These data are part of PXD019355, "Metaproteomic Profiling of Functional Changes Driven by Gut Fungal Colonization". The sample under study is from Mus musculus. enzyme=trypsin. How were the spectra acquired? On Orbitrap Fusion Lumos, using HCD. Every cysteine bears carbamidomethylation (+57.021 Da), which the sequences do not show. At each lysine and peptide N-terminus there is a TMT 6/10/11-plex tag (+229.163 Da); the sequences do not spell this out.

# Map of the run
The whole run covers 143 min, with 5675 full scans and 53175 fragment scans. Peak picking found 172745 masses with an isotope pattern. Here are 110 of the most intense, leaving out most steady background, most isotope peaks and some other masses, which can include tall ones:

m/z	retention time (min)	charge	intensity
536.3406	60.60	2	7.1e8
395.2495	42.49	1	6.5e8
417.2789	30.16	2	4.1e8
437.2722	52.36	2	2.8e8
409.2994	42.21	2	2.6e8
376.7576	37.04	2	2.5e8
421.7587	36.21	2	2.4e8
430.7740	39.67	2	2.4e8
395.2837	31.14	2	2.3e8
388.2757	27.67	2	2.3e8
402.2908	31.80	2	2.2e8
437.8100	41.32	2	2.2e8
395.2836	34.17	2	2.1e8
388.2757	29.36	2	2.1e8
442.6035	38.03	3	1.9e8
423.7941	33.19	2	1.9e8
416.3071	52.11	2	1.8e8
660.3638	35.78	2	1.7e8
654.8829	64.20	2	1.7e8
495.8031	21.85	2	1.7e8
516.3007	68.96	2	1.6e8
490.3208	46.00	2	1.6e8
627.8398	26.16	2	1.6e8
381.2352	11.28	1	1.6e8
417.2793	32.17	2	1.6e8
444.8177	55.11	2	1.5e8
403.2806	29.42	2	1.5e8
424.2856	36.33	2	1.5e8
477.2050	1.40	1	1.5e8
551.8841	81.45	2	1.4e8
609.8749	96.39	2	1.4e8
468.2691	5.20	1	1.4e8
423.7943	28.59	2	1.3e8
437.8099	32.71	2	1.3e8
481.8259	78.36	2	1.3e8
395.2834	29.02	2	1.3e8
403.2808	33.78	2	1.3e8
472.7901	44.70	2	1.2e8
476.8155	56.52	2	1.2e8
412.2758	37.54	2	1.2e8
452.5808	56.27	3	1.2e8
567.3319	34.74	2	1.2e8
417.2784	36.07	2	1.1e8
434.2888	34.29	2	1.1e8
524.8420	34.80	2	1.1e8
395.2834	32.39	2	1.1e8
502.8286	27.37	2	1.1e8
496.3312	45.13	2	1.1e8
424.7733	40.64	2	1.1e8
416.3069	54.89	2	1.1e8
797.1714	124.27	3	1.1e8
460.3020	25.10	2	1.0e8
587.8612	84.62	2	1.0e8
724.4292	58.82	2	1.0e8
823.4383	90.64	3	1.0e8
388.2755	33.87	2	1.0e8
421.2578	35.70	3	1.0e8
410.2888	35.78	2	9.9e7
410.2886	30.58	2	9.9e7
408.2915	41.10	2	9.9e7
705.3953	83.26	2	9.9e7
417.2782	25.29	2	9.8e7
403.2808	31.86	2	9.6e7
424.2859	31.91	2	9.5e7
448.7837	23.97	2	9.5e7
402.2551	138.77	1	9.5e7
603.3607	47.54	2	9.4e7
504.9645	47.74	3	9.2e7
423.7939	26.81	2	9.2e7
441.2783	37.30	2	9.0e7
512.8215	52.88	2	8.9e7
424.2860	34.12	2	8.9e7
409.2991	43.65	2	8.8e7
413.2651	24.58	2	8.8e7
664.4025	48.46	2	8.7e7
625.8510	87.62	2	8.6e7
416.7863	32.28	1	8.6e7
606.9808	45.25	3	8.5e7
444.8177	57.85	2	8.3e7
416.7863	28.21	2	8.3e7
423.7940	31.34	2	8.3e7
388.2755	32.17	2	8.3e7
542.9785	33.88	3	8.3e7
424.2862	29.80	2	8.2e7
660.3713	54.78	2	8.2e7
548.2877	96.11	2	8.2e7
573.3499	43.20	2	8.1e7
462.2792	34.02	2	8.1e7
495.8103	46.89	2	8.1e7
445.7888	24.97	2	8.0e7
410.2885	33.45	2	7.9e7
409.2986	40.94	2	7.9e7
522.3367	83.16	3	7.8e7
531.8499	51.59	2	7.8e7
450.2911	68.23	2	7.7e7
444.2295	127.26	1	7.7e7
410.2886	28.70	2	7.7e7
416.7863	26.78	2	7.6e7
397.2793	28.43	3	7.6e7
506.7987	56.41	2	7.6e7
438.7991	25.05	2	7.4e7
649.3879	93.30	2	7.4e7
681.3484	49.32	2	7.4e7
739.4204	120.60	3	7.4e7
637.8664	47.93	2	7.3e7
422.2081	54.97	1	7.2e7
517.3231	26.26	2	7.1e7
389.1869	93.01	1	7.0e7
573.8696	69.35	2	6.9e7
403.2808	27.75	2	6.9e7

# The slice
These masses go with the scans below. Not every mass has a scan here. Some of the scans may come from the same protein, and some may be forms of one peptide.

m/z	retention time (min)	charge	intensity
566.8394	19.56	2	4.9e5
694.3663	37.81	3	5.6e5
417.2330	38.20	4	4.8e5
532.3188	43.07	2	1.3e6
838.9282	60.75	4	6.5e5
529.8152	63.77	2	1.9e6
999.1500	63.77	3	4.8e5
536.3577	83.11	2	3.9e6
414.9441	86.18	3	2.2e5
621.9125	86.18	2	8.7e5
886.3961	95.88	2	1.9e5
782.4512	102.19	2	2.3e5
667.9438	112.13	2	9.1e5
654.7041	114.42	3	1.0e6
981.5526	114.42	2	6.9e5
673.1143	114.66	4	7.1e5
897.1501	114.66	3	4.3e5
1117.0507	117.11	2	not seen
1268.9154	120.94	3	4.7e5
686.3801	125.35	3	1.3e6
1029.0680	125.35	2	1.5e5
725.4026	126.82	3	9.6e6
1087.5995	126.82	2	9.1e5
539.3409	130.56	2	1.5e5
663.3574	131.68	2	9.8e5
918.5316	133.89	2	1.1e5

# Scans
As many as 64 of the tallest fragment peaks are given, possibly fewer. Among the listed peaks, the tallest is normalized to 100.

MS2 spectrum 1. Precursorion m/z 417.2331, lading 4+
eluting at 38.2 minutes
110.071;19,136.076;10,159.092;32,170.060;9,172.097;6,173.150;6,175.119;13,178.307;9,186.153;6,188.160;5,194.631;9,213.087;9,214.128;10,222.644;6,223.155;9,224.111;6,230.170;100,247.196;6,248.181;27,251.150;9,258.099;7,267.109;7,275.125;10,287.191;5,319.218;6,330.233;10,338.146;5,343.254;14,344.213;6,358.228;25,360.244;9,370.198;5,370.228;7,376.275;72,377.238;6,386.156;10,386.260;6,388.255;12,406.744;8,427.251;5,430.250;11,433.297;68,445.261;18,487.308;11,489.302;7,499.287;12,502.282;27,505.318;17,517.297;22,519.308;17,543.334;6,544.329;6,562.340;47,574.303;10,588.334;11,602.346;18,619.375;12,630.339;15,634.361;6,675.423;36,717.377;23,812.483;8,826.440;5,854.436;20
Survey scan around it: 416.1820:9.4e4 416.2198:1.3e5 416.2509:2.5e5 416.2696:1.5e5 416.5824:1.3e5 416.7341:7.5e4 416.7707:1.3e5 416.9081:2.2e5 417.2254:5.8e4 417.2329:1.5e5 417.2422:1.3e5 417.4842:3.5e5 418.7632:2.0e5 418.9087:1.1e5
Top candidate: WTAEHHLGEK, confident
Assigned peaks: 230.17 (intact tag) | 376.28 (y1) | 562.34 (y3) | 675.42 (y4) | 159.09 (imm W) | 717.38 (b4) | 517.30 (b2) | 854.44 (b5) | 110.07 (imm H) | 505.32 (y2) | 388.26 (a1) | 499.29 (b2-H2O) | 588.33 (b3) | 487.31 (y2-H2O) | 812.48 (y5) | 406.74 (y5++) | 489.30 (a2) | 544.33 (y3-H2O) | 826.44 (a5) | 338.15 (internal AEH)

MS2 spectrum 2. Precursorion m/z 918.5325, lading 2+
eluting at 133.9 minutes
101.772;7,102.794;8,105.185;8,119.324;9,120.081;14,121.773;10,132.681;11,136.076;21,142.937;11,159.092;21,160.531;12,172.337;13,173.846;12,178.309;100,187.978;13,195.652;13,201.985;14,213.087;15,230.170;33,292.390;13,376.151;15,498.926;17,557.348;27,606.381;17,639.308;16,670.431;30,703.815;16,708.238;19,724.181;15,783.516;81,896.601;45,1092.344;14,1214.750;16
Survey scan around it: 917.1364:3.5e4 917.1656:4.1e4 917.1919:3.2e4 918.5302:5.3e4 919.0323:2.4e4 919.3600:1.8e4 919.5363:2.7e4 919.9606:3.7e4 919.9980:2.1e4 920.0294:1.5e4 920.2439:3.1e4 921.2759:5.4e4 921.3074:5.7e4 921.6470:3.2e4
Top candidate: DLVILLYETALLSSG, tentative
Assigned peaks: 783.52 (b5) | 896.60 (b6) | 230.17 (intact tag) | 670.43 (b4) | 557.35 (b3) | 136.08 (imm Y)

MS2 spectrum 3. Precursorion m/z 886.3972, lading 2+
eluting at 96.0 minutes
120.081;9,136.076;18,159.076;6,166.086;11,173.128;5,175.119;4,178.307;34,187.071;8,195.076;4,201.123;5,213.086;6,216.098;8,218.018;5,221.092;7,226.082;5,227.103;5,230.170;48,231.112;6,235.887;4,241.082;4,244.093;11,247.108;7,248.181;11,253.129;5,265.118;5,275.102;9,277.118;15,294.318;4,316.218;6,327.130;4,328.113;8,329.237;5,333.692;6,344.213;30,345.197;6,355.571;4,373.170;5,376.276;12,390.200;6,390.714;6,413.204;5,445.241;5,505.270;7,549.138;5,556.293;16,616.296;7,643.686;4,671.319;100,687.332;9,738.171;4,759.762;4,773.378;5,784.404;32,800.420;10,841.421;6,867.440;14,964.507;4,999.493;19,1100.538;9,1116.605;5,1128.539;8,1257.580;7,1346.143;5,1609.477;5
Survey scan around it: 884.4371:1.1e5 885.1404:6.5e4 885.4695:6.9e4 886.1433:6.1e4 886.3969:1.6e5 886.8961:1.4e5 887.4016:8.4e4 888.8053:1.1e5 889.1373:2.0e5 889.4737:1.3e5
Top candidate: NPDDITNEEYGEF, confident
Assigned peaks: 671.32 (b4) | 230.17 (intact tag) | 784.40 (b5) | 344.21 (b1) | 999.49 (b7) | 136.08 (imm Y) | 556.29 (b3) | 277.12 (y2-H2O) | 867.44 (b6-H2O) | 244.09 (internal NE) | 166.09 (y1) | 120.08 (imm F) | 1100.54 (a8) | 216.10 (internal TN) | 328.11 (internal PDD) | 1128.54 (b8) | 187.07 (internal GE) | 221.09 (internal YG) | 1257.58 (b9) | 316.22 (a1) | 159.08 (internal GE-CO) | 213.09 (internal PD) | 226.08 (internal NE-H2O)

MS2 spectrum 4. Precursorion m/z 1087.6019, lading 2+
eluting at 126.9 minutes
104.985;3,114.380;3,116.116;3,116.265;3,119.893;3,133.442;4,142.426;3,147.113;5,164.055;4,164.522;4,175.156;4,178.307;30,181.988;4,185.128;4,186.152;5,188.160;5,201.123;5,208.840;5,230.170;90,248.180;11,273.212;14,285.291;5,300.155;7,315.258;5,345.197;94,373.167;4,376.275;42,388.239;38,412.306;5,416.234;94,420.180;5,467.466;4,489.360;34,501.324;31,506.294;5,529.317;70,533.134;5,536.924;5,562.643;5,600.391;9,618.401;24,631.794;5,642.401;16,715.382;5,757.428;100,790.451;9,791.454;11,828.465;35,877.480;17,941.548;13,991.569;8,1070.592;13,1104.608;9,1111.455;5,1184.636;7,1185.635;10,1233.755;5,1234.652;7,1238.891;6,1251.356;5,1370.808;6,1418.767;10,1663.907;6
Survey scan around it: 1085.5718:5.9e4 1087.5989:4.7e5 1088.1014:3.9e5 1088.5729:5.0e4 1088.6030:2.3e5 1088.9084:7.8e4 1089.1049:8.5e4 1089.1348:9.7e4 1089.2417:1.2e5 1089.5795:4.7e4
Top candidate: DAILDALENLSGDELK, confident
Assigned peaks: 757.43 (b5) | 416.23 (b2) | 345.20 (b1) | 230.17 (intact tag) | 529.32 (b3) | 376.28 (y1) | 388.24 (a2) | 828.47 (b6) | 489.36 (y2) | 501.32 (a3) | 618.40 (y3) | 877.48 (y6) | 642.40 (b4) | 941.55 (b7) | 1070.59 (b8) | 1185.64 (b9 isotope) | 790.45 (y5) | 1104.61 (y8) | 600.39 (y3-H2O) | 300.16 (internal LDA) | 1184.64 (b9) | 201.12 (internal LS) | 185.13 (internal AI)

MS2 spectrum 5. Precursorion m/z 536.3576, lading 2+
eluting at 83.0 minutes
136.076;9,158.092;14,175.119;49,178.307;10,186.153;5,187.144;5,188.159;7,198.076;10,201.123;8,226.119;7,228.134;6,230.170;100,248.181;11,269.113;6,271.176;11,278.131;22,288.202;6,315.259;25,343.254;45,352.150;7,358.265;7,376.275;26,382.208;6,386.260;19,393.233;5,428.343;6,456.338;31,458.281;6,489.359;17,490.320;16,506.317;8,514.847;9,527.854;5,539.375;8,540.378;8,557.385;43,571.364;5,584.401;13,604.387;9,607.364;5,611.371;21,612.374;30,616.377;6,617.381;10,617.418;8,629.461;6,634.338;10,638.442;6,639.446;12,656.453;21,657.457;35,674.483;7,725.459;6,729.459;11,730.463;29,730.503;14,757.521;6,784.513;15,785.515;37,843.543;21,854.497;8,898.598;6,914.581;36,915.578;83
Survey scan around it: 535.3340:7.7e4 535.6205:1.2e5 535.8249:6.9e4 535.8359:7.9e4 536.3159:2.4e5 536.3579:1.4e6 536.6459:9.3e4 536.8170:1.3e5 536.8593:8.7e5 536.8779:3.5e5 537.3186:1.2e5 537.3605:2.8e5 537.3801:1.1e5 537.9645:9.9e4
Top candidate: LLTVQLR, fairly confident
Assigned peaks: 230.17 (intact tag) | 175.12 (y1) | 343.25 (b1) | 557.39 (b3) | 456.34 (b2) | 315.26 (a1) | 656.45 (b4) | 784.51 (b5) | 158.09 (y1-NH3) | 729.46 (y6) | 271.18 (y2-NH3) | 539.38 (b3-H2O) | 616.38 (y5) | 638.44 (b4-H2O) | 428.34 (a2) | 288.20 (y2)

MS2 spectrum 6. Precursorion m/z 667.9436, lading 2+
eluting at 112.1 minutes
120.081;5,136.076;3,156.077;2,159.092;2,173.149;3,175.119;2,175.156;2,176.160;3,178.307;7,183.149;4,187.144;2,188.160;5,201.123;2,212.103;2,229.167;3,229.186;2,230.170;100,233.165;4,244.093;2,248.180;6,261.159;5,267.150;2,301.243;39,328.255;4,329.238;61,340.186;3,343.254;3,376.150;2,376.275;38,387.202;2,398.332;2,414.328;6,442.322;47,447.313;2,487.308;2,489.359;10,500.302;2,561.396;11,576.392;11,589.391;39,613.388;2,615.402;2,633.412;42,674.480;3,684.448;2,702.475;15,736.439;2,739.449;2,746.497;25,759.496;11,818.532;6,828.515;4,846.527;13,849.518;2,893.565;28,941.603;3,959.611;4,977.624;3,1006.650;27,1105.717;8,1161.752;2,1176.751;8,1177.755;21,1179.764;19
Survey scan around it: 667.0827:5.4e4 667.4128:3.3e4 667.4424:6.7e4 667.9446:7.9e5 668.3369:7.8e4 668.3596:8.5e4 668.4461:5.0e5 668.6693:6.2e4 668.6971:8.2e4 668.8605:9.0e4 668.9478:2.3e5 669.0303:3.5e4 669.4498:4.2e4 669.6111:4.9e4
Top candidate: VLFLGSLK, confident
Assigned peaks: 230.17 (intact tag) | 329.24 (b1) | 442.32 (b2) | 633.41 (y4) | 301.24 (a1) | 589.39 (b3) | 376.28 (y1) | 893.57 (y6) | 1006.65 (y7) | 746.50 (y5) | 702.48 (b4) | 846.53 (b6) | 576.39 (y3) | 759.50 (b5) | 561.40 (a3) | 489.36 (y2) | 414.33 (a2) | 818.53 (a6) | 120.08 (imm F) | 261.16 (internal LF) | 233.17 (internal LF-CO) | 959.61 (b7) | 828.52 (b6-H2O) | 941.60 (b7-H2O) | 674.48 (a4) | 615.40 (y4-H2O) | 201.12 (internal SL)

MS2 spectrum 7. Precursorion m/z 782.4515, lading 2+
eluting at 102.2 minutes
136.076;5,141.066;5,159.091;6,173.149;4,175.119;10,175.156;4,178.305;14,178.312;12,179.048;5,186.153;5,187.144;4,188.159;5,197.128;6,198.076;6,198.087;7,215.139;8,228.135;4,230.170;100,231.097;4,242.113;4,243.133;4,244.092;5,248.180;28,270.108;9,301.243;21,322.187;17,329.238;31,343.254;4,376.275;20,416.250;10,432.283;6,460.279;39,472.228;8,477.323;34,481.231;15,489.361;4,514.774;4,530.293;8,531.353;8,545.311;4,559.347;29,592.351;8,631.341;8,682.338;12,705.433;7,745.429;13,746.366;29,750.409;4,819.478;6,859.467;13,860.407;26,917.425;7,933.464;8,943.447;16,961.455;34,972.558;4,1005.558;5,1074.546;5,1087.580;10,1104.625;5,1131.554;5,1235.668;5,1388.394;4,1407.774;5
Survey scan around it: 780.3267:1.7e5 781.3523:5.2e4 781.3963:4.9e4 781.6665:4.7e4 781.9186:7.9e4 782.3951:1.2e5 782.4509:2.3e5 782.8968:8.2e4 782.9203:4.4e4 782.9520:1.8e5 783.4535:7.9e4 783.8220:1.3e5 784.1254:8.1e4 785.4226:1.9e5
Top candidate: VMVWNLDTK, confident
Assigned peaks: 230.17 (intact tag) | 460.28 (b2) | 477.32 (y2) | 329.24 (b1) | 559.35 (b3) | 301.24 (a1) | 376.28 (y1) | 745.43 (b4) | 859.47 (b5) | 1087.58 (b7) | 531.35 (a3) | 592.35 (y3) | 705.43 (y4) | 159.09 (imm W) | 432.28 (a2) | 819.48 (y5) | 1005.56 (y6) | 1104.63 (y7) | 1235.67 (y8) | 972.56 (b6)

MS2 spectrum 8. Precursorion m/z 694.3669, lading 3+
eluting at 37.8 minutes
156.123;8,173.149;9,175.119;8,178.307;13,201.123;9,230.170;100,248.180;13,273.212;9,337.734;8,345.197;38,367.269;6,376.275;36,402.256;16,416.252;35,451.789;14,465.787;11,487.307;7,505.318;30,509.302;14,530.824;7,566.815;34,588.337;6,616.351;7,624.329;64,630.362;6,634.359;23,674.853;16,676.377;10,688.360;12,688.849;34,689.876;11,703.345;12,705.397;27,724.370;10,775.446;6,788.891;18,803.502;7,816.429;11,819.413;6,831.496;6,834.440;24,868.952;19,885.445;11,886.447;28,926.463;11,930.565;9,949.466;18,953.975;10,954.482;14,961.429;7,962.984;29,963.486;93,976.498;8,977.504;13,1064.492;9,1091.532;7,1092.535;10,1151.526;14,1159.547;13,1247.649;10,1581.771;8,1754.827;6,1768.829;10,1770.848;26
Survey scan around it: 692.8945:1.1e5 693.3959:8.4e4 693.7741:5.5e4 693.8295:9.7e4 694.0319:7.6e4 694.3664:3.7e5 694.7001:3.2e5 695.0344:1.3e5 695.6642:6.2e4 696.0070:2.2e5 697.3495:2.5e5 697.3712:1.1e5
Top candidate: DKEVSDDEAEEK, confident
Assigned peaks: 230.17 (intact tag) | 624.33 (b7++) | 345.20 (b1) | 376.28 (y1) | 416.25 (b3++) | 688.85 (b8++) | 566.82 (b6++) | 505.32 (y2) | 705.40 (y4) | 834.44 (y5) | 634.36 (y3) | 868.95 (y11++) | 949.47 (y6) | 788.89 (b10++) | 1151.53 (y8) | 509.30 (b5++) | 688.36 (precursor-H2O+++) | 816.43 (y5-H2O) | 465.79 (b4++) | 724.37 (b9++) | 1247.65 (b7) | 1064.49 (y7) | 930.57 (b4) | 487.31 (y2-H2O) | 616.35 (y3-H2O) | 803.50 (a3) | 831.50 (b3)

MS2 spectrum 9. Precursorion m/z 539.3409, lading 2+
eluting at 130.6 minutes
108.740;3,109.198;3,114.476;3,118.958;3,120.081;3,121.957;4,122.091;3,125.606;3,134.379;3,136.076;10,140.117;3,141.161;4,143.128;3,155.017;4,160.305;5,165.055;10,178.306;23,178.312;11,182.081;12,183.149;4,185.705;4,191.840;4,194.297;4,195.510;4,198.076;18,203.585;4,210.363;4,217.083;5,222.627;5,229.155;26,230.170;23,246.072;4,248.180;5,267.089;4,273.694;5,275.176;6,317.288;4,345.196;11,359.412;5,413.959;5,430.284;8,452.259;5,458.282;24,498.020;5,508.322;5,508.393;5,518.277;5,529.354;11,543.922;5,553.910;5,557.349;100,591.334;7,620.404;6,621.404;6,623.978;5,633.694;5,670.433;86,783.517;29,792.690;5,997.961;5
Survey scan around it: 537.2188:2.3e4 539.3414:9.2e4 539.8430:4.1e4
Top candidate: DLVILLY, fairly confident
Assigned peaks: 557.35 (b3) | 670.43 (b4) | 783.52 (b5) | 458.28 (b2) | 230.17 (intact tag) | 182.08 (y1) | 529.35 (a3) | 345.20 (b1) | 136.08 (imm Y) | 430.28 (a2) | 620.40 (y5)

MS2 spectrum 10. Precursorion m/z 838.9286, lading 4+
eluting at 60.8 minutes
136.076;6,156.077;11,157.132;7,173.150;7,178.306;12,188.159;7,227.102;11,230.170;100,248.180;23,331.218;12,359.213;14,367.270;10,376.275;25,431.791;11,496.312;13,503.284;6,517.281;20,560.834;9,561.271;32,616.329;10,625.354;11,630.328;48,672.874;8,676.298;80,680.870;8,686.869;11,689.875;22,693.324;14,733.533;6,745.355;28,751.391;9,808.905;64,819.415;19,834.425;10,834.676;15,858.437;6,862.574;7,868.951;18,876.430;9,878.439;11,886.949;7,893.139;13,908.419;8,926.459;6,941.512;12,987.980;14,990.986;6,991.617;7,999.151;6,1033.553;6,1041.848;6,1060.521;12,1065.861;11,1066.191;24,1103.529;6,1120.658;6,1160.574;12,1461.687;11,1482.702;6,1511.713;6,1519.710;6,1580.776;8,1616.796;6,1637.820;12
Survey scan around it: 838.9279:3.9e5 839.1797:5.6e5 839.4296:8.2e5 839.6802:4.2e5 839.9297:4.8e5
Top candidate: ESDDKPEIEDVGSDEEEEEKK, confident
Assigned peaks: 230.17 (intact tag) | 676.30 (b4) | 808.91 (b10++) | 630.33 (b7++) | 561.27 (b3) | 376.28 (y1) | 689.88 (y7++) | 517.28 (b5++) | 819.42 (y10++) | 868.95 (y11++) | 834.68 (precursor-NH3++++) | 987.98 (b14++) | 359.21 (b1) | 893.14 (y17+++) | 496.31 (y4++) | 1637.82 (y10) | 1160.57 (y16++) | 625.35 (y6++) | 227.10 (internal PE) | 878.44 (b12-NH3++) | 431.79 (y3++) | 686.87 (b8++) | 367.27 (y2++) | 834.43 (precursor-H2O++++) | 560.83 (y5++) | 751.39 (b9++) | 680.87 (y7-H2O++) | 862.57 (y3) | 991.62 (y4) | 886.95 (b12++) | 1616.80 (b10) | 858.44 (b11++) | 990.99 (y13++) | 1120.66 (y5) | 1103.53 (y15-NH3++) | 1033.55 (b5) | 926.46 (y12++) | 733.53 (y2)

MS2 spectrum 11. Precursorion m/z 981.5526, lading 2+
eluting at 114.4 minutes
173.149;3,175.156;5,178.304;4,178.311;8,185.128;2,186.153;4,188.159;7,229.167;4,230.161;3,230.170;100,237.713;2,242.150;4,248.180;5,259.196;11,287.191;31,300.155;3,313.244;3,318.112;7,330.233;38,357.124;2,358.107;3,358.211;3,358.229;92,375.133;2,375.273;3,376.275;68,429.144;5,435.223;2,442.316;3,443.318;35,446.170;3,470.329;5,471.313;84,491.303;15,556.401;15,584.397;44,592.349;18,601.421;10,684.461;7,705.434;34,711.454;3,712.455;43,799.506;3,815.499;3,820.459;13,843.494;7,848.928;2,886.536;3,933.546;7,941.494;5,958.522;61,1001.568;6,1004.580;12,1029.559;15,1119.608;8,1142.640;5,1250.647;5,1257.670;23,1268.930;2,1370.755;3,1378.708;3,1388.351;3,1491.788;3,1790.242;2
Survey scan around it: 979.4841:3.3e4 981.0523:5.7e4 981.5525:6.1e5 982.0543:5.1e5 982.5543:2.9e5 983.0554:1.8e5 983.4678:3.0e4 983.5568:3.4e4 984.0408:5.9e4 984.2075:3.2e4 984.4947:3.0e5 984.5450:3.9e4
Top candidate: GALLQMDAIDLTDK, confident
Assigned peaks: 230.17 (intact tag) | 358.23 (b2) | 471.31 (b3) | 376.28 (y1) | 958.52 (b7) | 584.40 (b4) | 712.46 (b5) | 330.23 (a2) | 443.32 (a3) | 705.43 (y4) | 287.19 (b1) | 1257.67 (b10) | 592.35 (y3) | 556.40 (a4) | 1029.56 (b8) | 491.30 (y2) | 820.46 (y5) | 1004.58 (y7) | 259.20 (a1) | 1119.61 (y8) | 843.49 (b6) | 318.11 (internal MDA) | 684.46 (a5) | 933.55 (y6) | 1001.57 (a8) | 1142.64 (b9) | 941.49 (b7-NH3) | 1250.65 (y9) | 242.15 (internal LQ) | 1491.79 (y11) | 300.16 (internal DAI) | 1378.71 (y10) | 1370.76 (b11) | 446.17 (internal QMDA) | 815.50 (a6) | 375.13 (internal QMD) | 185.13 (internal AL)

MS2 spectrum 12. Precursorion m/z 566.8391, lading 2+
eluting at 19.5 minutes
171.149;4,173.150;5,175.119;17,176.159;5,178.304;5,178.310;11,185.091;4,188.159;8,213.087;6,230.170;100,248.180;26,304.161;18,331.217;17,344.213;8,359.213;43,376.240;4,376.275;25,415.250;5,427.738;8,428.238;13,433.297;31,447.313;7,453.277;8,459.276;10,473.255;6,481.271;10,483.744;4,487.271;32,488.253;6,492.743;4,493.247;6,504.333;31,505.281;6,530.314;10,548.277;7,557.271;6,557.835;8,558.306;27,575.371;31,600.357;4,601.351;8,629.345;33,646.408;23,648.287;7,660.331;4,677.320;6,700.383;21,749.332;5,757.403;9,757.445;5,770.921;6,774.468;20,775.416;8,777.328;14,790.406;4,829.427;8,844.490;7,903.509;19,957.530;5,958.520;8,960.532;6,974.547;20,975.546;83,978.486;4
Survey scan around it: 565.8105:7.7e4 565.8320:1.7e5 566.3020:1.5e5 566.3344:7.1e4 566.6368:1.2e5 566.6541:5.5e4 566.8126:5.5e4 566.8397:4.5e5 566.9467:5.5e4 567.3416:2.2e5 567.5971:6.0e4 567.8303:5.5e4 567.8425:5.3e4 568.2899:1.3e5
Top candidate: EQAAAGK, confident
Assigned peaks: 230.17 (intact tag) | 359.21 (b1) | 629.35 (b4) | 487.27 (b2) | 575.37 (y4) | 433.30 (y2) | 504.33 (y3) | 558.31 (b3) | 376.28 (y1) | 646.41 (y5) | 700.38 (b5) | 774.47 (y6) | 331.22 (a1) | 530.31 (a3) | 459.28 (a2) | 757.40 (b6) | 601.35 (a4) | 557.84 (precursor-H2O++) | 757.45 (y6-NH3)

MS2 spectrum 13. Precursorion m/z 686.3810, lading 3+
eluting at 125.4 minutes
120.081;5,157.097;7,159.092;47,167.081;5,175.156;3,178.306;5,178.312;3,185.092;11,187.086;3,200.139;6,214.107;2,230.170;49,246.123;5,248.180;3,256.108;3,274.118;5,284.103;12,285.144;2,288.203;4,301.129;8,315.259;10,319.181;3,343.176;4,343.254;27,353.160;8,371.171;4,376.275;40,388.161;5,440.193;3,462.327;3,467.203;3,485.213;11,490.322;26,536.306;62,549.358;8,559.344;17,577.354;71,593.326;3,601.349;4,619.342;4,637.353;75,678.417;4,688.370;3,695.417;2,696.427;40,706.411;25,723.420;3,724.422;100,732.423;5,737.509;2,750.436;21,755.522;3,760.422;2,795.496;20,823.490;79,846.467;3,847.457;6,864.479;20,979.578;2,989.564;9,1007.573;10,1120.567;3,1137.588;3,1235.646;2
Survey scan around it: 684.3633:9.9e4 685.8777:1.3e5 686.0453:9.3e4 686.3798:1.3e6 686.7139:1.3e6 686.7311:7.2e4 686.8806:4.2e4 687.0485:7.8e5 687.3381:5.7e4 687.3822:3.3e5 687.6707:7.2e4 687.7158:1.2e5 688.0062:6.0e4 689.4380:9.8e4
Top candidate: LFSFVPSWNLTCK, confident
Assigned peaks: 724.42 (b4) | 823.49 (b5) | 637.35 (y3) | 577.35 (b3) | 536.31 (y2) | 230.17 (intact tag) | 159.09 (imm W) | 376.28 (y1) | 696.43 (a4) | 343.25 (b1) | 490.32 (b2) | 706.41 (b4-H2O) | 750.44 (y4) | 795.50 (a5) | 864.48 (y5) | 559.34 (b3-H2O) | 485.21 (internal PSWN) | 185.09 (internal PS) | 1007.57 (b7) | 315.26 (a1) | 989.56 (b7-H2O) | 353.16 (internal PSW-H2O) | 301.13 (internal WN) | 549.36 (a3) | 157.10 (internal PS-CO) | 847.46 (y5-NH3) | 732.42 (y4-H2O) | 120.08 (imm F) | 388.16 (internal SWN) | 246.12 (internal SW-CO) | 167.08 (internal PS-H2O) | 274.12 (internal SW) | 619.34 (y3-H2O) | 371.17 (internal PSW) | 256.11 (internal SW-H2O) | 319.18 (y3++) | 1120.57 (y7-NH3) | 462.33 (a2) | 846.47 (y5-H2O) | 1137.59 (y7) | 979.58 (a7)

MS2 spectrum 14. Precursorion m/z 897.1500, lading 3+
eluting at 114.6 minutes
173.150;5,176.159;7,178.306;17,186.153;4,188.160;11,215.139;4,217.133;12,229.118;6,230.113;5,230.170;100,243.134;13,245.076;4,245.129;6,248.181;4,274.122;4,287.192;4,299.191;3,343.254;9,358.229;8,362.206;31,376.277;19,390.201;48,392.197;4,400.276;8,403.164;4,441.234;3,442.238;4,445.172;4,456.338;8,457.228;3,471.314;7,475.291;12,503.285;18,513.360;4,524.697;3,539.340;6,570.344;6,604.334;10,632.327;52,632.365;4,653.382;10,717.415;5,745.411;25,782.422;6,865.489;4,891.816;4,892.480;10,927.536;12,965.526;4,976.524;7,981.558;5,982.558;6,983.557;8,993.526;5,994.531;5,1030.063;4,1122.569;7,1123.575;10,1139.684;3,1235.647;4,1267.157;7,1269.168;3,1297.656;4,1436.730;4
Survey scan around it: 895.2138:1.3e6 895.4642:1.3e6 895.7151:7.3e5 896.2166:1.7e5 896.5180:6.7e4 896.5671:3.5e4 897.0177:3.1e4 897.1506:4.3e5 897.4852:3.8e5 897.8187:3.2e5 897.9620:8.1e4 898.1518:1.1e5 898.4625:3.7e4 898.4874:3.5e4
Top candidate: CLELFTELAEDKENYK, confident
Assigned peaks: 230.17 (intact tag) | 632.33 (b3) | 390.20 (b1) | 362.21 (a1) | 745.41 (b4) | 376.28 (y1) | 503.29 (b2) | 243.13 (internal LE) | 475.29 (a2) | 653.38 (y3) | 892.48 (b5) | 604.33 (a3) | 1122.57 (b7) | 539.34 (y2) | 782.42 (y4) | 570.34 (y5++) | 994.53 (b6 isotope) | 717.42 (a4) | 993.53 (b6) | 1235.65 (b8) | 215.14 (internal LE-CO) | 965.53 (a6) | 245.08 (internal ED) | 1139.68 (y5)

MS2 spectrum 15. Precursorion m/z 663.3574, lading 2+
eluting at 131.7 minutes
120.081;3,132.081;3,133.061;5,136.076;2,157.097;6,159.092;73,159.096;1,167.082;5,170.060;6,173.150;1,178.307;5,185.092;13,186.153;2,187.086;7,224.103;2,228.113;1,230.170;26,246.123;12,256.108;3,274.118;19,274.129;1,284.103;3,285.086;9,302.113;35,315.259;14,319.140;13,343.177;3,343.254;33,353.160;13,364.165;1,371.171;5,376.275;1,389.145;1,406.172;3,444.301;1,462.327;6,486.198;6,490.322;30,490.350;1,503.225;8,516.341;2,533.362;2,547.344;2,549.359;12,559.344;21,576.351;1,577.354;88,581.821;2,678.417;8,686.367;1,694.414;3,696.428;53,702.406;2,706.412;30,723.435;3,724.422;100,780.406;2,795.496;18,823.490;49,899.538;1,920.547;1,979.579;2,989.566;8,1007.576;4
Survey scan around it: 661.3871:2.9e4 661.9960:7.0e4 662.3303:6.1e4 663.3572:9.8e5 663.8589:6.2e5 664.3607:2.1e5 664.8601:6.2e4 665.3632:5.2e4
Relative to scan 13, the neutral mass is about 731.42 Da lighter. The peaks in common include scan 13's b1, b2, b3, b4, b5 and b7. Moved by the same mass: that scan's y5 to 133.06 (y1 here), y7 to 406.17 (y3 here).
Top candidate: LFSFVPSWN, confident
Assigned peaks: 724.42 (b4) | 577.35 (b3) | 159.09 (imm W) | 696.43 (a4) | 823.49 (b5) | 302.11 (y2-NH3) | 343.25 (b1) | 706.41 (b4-H2O) | 490.32 (b2) | 230.17 (intact tag) | 559.34 (b3-H2O) | 274.12 (internal SW) | 795.50 (a5) | 315.26 (a1) | 185.09 (internal PS) | 319.14 (y2) | 353.16 (internal PSW-H2O) | 549.36 (a3) | 246.12 (internal SW-CO) | 503.23 (y4) | 989.57 (b7-H2O) | 157.10 (internal PS-CO) | 462.33 (a2) | 486.20 (y4-NH3) | 371.17 (internal PSW) | 133.06 (y1) | 167.08 (internal PS-H2O) | 1007.58 (b7) | 120.08 (imm F) | 406.17 (y3) | 256.11 (internal SW-H2O) | 979.58 (a7) | 389.15 (y3-NH3) | 920.55 (b6)

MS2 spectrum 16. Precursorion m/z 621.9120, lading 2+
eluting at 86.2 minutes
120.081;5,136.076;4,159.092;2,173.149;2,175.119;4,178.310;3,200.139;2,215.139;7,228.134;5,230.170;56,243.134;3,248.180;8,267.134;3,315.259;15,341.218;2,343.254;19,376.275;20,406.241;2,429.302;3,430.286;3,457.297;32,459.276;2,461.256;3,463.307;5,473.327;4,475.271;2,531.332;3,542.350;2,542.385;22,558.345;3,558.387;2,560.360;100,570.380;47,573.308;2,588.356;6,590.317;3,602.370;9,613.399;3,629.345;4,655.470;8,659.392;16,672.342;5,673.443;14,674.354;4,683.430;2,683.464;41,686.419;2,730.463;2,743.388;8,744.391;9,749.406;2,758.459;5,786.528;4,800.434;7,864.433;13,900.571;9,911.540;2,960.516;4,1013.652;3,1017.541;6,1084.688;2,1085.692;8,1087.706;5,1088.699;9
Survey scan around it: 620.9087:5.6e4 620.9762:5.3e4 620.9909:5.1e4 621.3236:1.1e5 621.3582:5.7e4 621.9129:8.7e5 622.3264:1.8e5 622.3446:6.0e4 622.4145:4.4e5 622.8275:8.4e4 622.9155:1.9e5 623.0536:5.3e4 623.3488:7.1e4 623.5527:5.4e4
Top candidate: INLIPSK, confident
Assigned peaks: 560.36 (y3) | 230.17 (intact tag) | 570.38 (b3) | 683.46 (b4) | 457.30 (b2) | 542.39 (a3) | 376.28 (y1) | 343.25 (b1) | 315.26 (a1) | 673.44 (y4) | 900.57 (y6) | 655.47 (a4) | 463.31 (y2) | 228.13 (internal NL) | 786.53 (y5) | 613.40 (precursor-NH3++) | 429.30 (a2) | 200.14 (internal NL-CO) | 341.22 (internal NLI) | 542.35 (y3-H2O)

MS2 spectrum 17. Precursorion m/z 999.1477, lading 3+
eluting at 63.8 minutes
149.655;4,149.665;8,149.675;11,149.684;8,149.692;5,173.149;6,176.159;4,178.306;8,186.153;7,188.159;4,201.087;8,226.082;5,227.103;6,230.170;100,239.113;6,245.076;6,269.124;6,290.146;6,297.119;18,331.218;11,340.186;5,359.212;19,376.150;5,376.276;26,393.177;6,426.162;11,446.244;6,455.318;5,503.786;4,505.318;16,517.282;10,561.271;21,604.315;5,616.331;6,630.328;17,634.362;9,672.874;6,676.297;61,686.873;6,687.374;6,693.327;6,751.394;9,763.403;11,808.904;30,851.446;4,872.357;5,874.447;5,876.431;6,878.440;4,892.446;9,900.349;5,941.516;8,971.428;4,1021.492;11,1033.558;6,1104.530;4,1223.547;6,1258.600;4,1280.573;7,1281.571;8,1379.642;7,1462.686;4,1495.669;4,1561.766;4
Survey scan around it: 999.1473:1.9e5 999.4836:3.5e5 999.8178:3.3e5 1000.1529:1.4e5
Against scan 10, the neutral mass is about 357.26 Da lighter. Shared peaks include scan 10's b4, b5, b5++, b7++, b8++, b9++, b10++ and y1. Moved by the same mass: that scan's y3 to 505.32 (y2 here), y4 to 634.36 (y3 here), y5 to 763.40 (y4 here), y10 to 1280.57 (y9 here).
Top candidate: ESDDKPEIEDVGSDEEEEEK, confident
Assigned peaks: 230.17 (intact tag) | 676.30 (b4) | 808.90 (b10++) | 376.28 (y1) | 561.27 (b3) | 359.21 (b1) | 630.33 (b7++) | 505.32 (y2) | 763.40 (y4) | 1021.49 (y6) | 331.22 (a1) | 517.28 (b5++) | 634.36 (y3) | 892.45 (y5) | 751.39 (b9++) | 1281.57 (y9 isotope) | 1280.57 (y9) | 1379.64 (y10) | 687.37 (b8++ isotope) | 245.08 (internal ED) | 686.87 (b8++) | 1033.56 (b5) | 227.10 (internal PE) | 446.24 (b2) | 1223.55 (y8) | 455.32 (internal KP) | 340.19 (internal PEI) | 878.44 (b12-NH3++)

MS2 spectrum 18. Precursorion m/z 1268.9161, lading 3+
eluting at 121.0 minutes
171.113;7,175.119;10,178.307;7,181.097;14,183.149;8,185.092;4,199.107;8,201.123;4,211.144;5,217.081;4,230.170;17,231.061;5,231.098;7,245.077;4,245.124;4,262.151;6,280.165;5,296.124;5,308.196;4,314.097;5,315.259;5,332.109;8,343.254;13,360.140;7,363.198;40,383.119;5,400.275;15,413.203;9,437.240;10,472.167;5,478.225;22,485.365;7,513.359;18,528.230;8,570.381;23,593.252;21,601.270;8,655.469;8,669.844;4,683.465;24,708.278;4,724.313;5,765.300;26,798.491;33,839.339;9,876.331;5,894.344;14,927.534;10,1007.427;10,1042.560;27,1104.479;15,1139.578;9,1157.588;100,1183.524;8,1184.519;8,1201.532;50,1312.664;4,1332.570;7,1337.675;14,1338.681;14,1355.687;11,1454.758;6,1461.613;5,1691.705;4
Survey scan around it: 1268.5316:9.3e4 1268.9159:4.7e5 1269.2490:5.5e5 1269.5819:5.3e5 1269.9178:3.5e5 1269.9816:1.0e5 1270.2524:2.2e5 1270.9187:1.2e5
Top candidate: LGLGIDEDDPTVDDTSAAVTEEMPPLEGDDDTSR, confident
Assigned peaks: 1157.59 (b9) | 1201.53 (y11) | 363.20 (y3) | 798.49 (b6) | 1042.56 (b8) | 765.30 (y7) | 683.47 (b5) | 570.38 (b4) | 478.23 (y4) | 593.25 (y5) | 513.36 (b3) | 230.17 (intact tag) | 400.28 (b2) | 1104.48 (y10) | 894.34 (y8) | 1338.68 (b11-H2O isotope) | 181.10 (internal PT-H2O) | 1337.68 (b11-H2O) | 343.25 (b1) | 1355.69 (b11) | 927.53 (b7) | 1007.43 (y9) | 437.24 (internal PPLE) | 175.12 (y1) | 413.20 (internal DPTV) | 1139.58 (b9-H2O) | 1184.52 (y11-H2O isotope) | 528.23 (internal PTVDD) | 183.15 (internal PL-CO) | 1183.52 (y11-H2O) | 655.47 (a5) | 199.11 (internal PT) | 332.11 (internal DDT) | 601.27 (y11++) | 1332.57 (y12) | 485.37 (a3) | 231.10 (internal TE) | 171.11 (internal GL) | 360.14 (internal TEE) | 262.15 (y2) | 1454.76 (b12) | 211.14 (internal PL) | 876.33 (y8-H2O) | 315.26 (a1) | 231.06 (internal DD) | 314.10 (internal DDT-H2O) | 1461.61 (y13) | 1691.71 (y15) | 308.20 (internal PPL) | 708.28 (y6) | 245.08 (internal DE) | 217.08 (internal DT) | 201.12 (internal TV) | 245.12 (y2-NH3)

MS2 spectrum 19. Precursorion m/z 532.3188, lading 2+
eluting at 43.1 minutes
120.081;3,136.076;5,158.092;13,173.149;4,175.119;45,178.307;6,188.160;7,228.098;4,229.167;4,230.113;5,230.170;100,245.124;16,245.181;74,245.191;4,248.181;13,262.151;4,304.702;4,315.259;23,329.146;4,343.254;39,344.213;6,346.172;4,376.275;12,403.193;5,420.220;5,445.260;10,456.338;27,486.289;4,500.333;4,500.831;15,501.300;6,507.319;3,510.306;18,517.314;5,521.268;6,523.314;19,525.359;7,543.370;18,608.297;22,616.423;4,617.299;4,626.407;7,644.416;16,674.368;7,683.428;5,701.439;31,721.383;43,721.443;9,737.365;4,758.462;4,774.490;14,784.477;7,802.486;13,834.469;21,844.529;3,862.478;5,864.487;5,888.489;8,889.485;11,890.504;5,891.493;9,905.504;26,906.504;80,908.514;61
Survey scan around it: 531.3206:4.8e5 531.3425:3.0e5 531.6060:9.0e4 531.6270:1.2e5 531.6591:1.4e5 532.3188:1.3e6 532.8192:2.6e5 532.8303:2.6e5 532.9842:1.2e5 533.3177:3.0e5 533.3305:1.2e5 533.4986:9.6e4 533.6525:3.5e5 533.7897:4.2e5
Top candidate: LLSTGTSR, confident
Assigned peaks: 230.17 (intact tag) | 175.12 (y1) | 721.38 (y7) | 343.25 (b1) | 701.44 (b5) | 456.34 (b2) | 315.26 (a1) | 608.30 (y6) | 523.31 (precursor-H2O++) | 543.37 (b3) | 245.12 (y2-NH3) | 644.42 (b4) | 774.49 (a6) | 158.09 (y1-NH3) | 802.49 (b6) | 525.36 (b3-H2O) | 784.48 (b6-H2O) | 626.41 (b4-H2O) | 521.27 (y5) | 683.43 (b5-H2O) | 420.22 (y4) | 403.19 (y4-NH3) | 262.15 (y2) | 346.17 (y3-NH3) | 616.42 (a4)

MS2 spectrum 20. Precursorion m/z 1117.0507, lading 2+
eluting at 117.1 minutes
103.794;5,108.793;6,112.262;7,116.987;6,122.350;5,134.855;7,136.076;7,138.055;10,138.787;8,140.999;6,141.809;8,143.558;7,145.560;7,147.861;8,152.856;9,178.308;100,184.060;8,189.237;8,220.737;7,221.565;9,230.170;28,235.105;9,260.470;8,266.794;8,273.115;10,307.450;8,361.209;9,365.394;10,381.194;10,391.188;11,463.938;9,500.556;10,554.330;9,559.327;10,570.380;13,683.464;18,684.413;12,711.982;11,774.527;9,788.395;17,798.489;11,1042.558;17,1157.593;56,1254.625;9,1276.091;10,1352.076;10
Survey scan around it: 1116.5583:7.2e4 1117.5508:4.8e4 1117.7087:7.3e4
Relative to scan 18, the neutral mass is about 1571.64 Da lighter. Shared peaks include that scan's b4, b5, b6, b8 and b9.
Top candidate: LGLGIDEDDPTVDDTSAAVT, fairly confident
Assigned peaks: 1157.59 (b9) | 230.17 (intact tag) | 683.46 (b5) | 1042.56 (b8) | 570.38 (b4) | 798.49 (b6) | 1254.63 (b10) | 361.21 (y4)

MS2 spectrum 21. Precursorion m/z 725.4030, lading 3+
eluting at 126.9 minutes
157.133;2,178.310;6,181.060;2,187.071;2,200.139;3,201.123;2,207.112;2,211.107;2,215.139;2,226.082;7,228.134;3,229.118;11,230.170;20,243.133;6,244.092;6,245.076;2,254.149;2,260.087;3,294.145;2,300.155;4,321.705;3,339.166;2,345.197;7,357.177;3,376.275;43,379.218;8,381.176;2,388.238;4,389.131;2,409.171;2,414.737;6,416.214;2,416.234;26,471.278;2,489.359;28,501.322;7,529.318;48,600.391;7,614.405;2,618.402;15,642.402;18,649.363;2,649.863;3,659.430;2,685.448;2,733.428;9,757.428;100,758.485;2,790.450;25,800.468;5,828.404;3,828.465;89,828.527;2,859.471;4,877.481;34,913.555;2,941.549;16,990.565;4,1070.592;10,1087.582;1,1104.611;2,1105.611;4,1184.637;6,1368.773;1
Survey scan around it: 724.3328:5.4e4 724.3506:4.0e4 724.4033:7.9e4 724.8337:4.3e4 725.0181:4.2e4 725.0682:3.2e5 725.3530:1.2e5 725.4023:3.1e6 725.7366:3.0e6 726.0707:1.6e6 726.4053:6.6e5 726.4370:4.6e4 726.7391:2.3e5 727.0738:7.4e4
Same neutral mass as scan 4, in a different charge state and at about the same time. Recurring here: that scan's b8, b9, y1, y2, y3, y5, y6 and y8.
Top candidate: DAILDALENLSGDELK, confident
Assigned peaks: 757.43 (b5) | 828.47 (b6) | 529.32 (b3) | 376.28 (y1) | 877.48 (y6) | 489.36 (y2) | 416.23 (b2) | 790.45 (y5) | 230.17 (intact tag) | 642.40 (b4) | 941.55 (b7) | 618.40 (y3) | 229.12 (internal LD) | 1070.59 (b8) | 733.43 (y4) | 501.32 (a3) | 600.39 (y3-H2O) | 345.20 (b1) | 226.08 (internal EN-H2O) | 1184.64 (b9) | 243.13 (internal LE) | 244.09 (internal EN) | 800.47 (a6) | 990.57 (y7) | 388.24 (a2) | 859.47 (y6-H2O) | 300.16 (internal LDA) | 260.09 (internal SGD) | 228.13 (internal NL) | 357.18 (internal LEN) | 200.14 (internal NL-CO) | 1104.61 (y8) | 215.14 (internal LE-CO) | 187.07 (internal DA) | 245.08 (internal DE) | 614.41 (a4) | 913.56 (a7) | 201.12 (internal LS) | 339.17 (internal LEN-H2O) | 389.13 (internal SGDE) | 1087.58 (y8-NH3)

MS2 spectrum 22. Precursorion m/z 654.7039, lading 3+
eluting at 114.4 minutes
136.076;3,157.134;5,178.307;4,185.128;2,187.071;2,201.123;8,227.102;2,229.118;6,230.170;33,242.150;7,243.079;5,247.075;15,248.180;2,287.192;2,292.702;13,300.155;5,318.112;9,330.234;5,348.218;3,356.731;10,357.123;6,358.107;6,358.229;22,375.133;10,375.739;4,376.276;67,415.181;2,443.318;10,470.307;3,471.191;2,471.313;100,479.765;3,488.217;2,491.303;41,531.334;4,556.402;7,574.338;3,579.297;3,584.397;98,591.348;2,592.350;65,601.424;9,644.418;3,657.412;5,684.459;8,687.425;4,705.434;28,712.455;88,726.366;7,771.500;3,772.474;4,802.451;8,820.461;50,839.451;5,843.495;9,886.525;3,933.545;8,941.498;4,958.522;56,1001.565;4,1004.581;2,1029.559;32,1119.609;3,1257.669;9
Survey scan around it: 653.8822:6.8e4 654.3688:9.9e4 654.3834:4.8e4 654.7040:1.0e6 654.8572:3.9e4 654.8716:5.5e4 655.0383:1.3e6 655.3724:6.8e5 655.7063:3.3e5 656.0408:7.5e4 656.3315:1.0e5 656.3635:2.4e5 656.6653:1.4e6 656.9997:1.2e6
Same neutral mass as scan 11, at another charge and at about the same time. Shared peaks include scan 11's y1, y2, y3, y4, y5, y6, y7 and y8.
Top candidate: GALLQMDAIDLTDK, confident
Assigned peaks: 471.31 (b3) | 584.40 (b4) | 712.46 (b5) | 376.28 (y1) | 592.35 (y3) | 958.52 (b7) | 820.46 (y5) | 491.30 (y2) | 230.17 (intact tag) | 1029.56 (b8) | 705.43 (y4) | 358.23 (b2) | 247.08 (internal MD) | 443.32 (a3) | 375.13 (internal QMD) | 1257.67 (b10) | 843.50 (b6) | 318.11 (internal MDA) | 684.46 (a5) | 802.45 (y5-H2O) | 201.12 (internal ID-CO) | 933.55 (y6) | 556.40 (a4) | 242.15 (internal LQ) | 229.12 (internal ID) | 300.16 (internal DAI) | 330.23 (a2) | 157.13 (internal AL-CO) | 941.50 (b7-NH3) | 687.43 (y4-H2O) | 1001.57 (a8) | 574.34 (y3-H2O) | 1119.61 (y8) | 287.19 (b1) | 187.07 (internal DA) | 415.18 (internal DAID) | 185.13 (internal AL) | 488.22 (internal LQMD) | 1004.58 (y7)

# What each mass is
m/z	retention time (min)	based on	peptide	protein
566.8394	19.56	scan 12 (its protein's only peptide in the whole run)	EQAAAGK	Eif2a (or a close relative) (rests on one peptide)
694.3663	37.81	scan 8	DKEVSDDEAEEK	Hsp90aa1
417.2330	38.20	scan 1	WTAEHHLGEK	Coro2a
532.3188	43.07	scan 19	LLSTGTSR	Coro2a
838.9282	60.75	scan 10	ESDDKPEIEDVGSDEEEEEKK	Hsp90aa1
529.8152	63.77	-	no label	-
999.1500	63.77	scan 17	ESDDKPEIEDVGSDEEEEEK	Hsp90aa1
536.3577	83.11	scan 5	LLTVQLR	Pycard
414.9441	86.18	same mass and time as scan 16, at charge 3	INLIPSK	Hsp90aa1 (or a close relative)
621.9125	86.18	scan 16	INLIPSK	Hsp90aa1 (or a close relative)
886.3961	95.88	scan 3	NPDDITNEEYGEF	Hsp90aa1
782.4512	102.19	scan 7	VMVWNLDTK	Coro2a
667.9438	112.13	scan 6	VLFLGSLK	Coro2a
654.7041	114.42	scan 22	GALLQMDAIDLTDK	Pycard
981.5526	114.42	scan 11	GALLQMDAIDLTDK	Pycard
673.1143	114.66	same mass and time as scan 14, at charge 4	CLELFTELAEDKENYK	Hsp90aa1
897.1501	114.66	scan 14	CLELFTELAEDKENYK	Hsp90aa1
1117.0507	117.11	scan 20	LGLGIDEDDPTVDDTSAAVT	Hsp90aa1
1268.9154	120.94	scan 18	LGLGIDEDDPTVDDTSAAVTEEMPPLEGDDDTSR	Hsp90aa1
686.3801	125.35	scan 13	LFSFVPSWNLTCK	Pycard
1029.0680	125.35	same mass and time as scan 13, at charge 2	LFSFVPSWNLTCK	Pycard
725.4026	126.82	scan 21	DAILDALENLSGDELK	Pycard
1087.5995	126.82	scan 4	DAILDALENLSGDELK	Pycard
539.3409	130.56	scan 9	DLVILLY	Hsp90aa1
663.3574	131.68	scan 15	LFSFVPSWN	Pycard
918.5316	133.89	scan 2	DLVILLYETALLSSG (uncertain)	Hsp90aa1, if the peptide is right

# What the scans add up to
- Scans 1, 6, 7 and 19: 4 peptides of Coronin-2A (Coro2a, Q8C0P5). These scans cover residues 157-165, 228-235, 237-244 and 452-461 of its 524 residues.
- Scans 3, 8, 9, 10, 14, 16, 17, 18 and 20: 9 peptides of Heat shock protein HSP 90-alpha (Hsp90aa1, P07901). These scans cover residues 78-84, 227-238, 251-271, 301-313, 421-436, 662-668 and 695-728 of its 733 residues. 1 of the peptides could also come from a close relative. Scan 2 may belong here too.
- Scans 4, 5, 11, 13, 15, 21 and 22: 5 peptides of Apoptosis-associated speck-like protein containing a CARD (Pycard, Q9EPB4). These scans cover residues 6-21, 27-33, 42-55 and 160-172 of its 193 residues.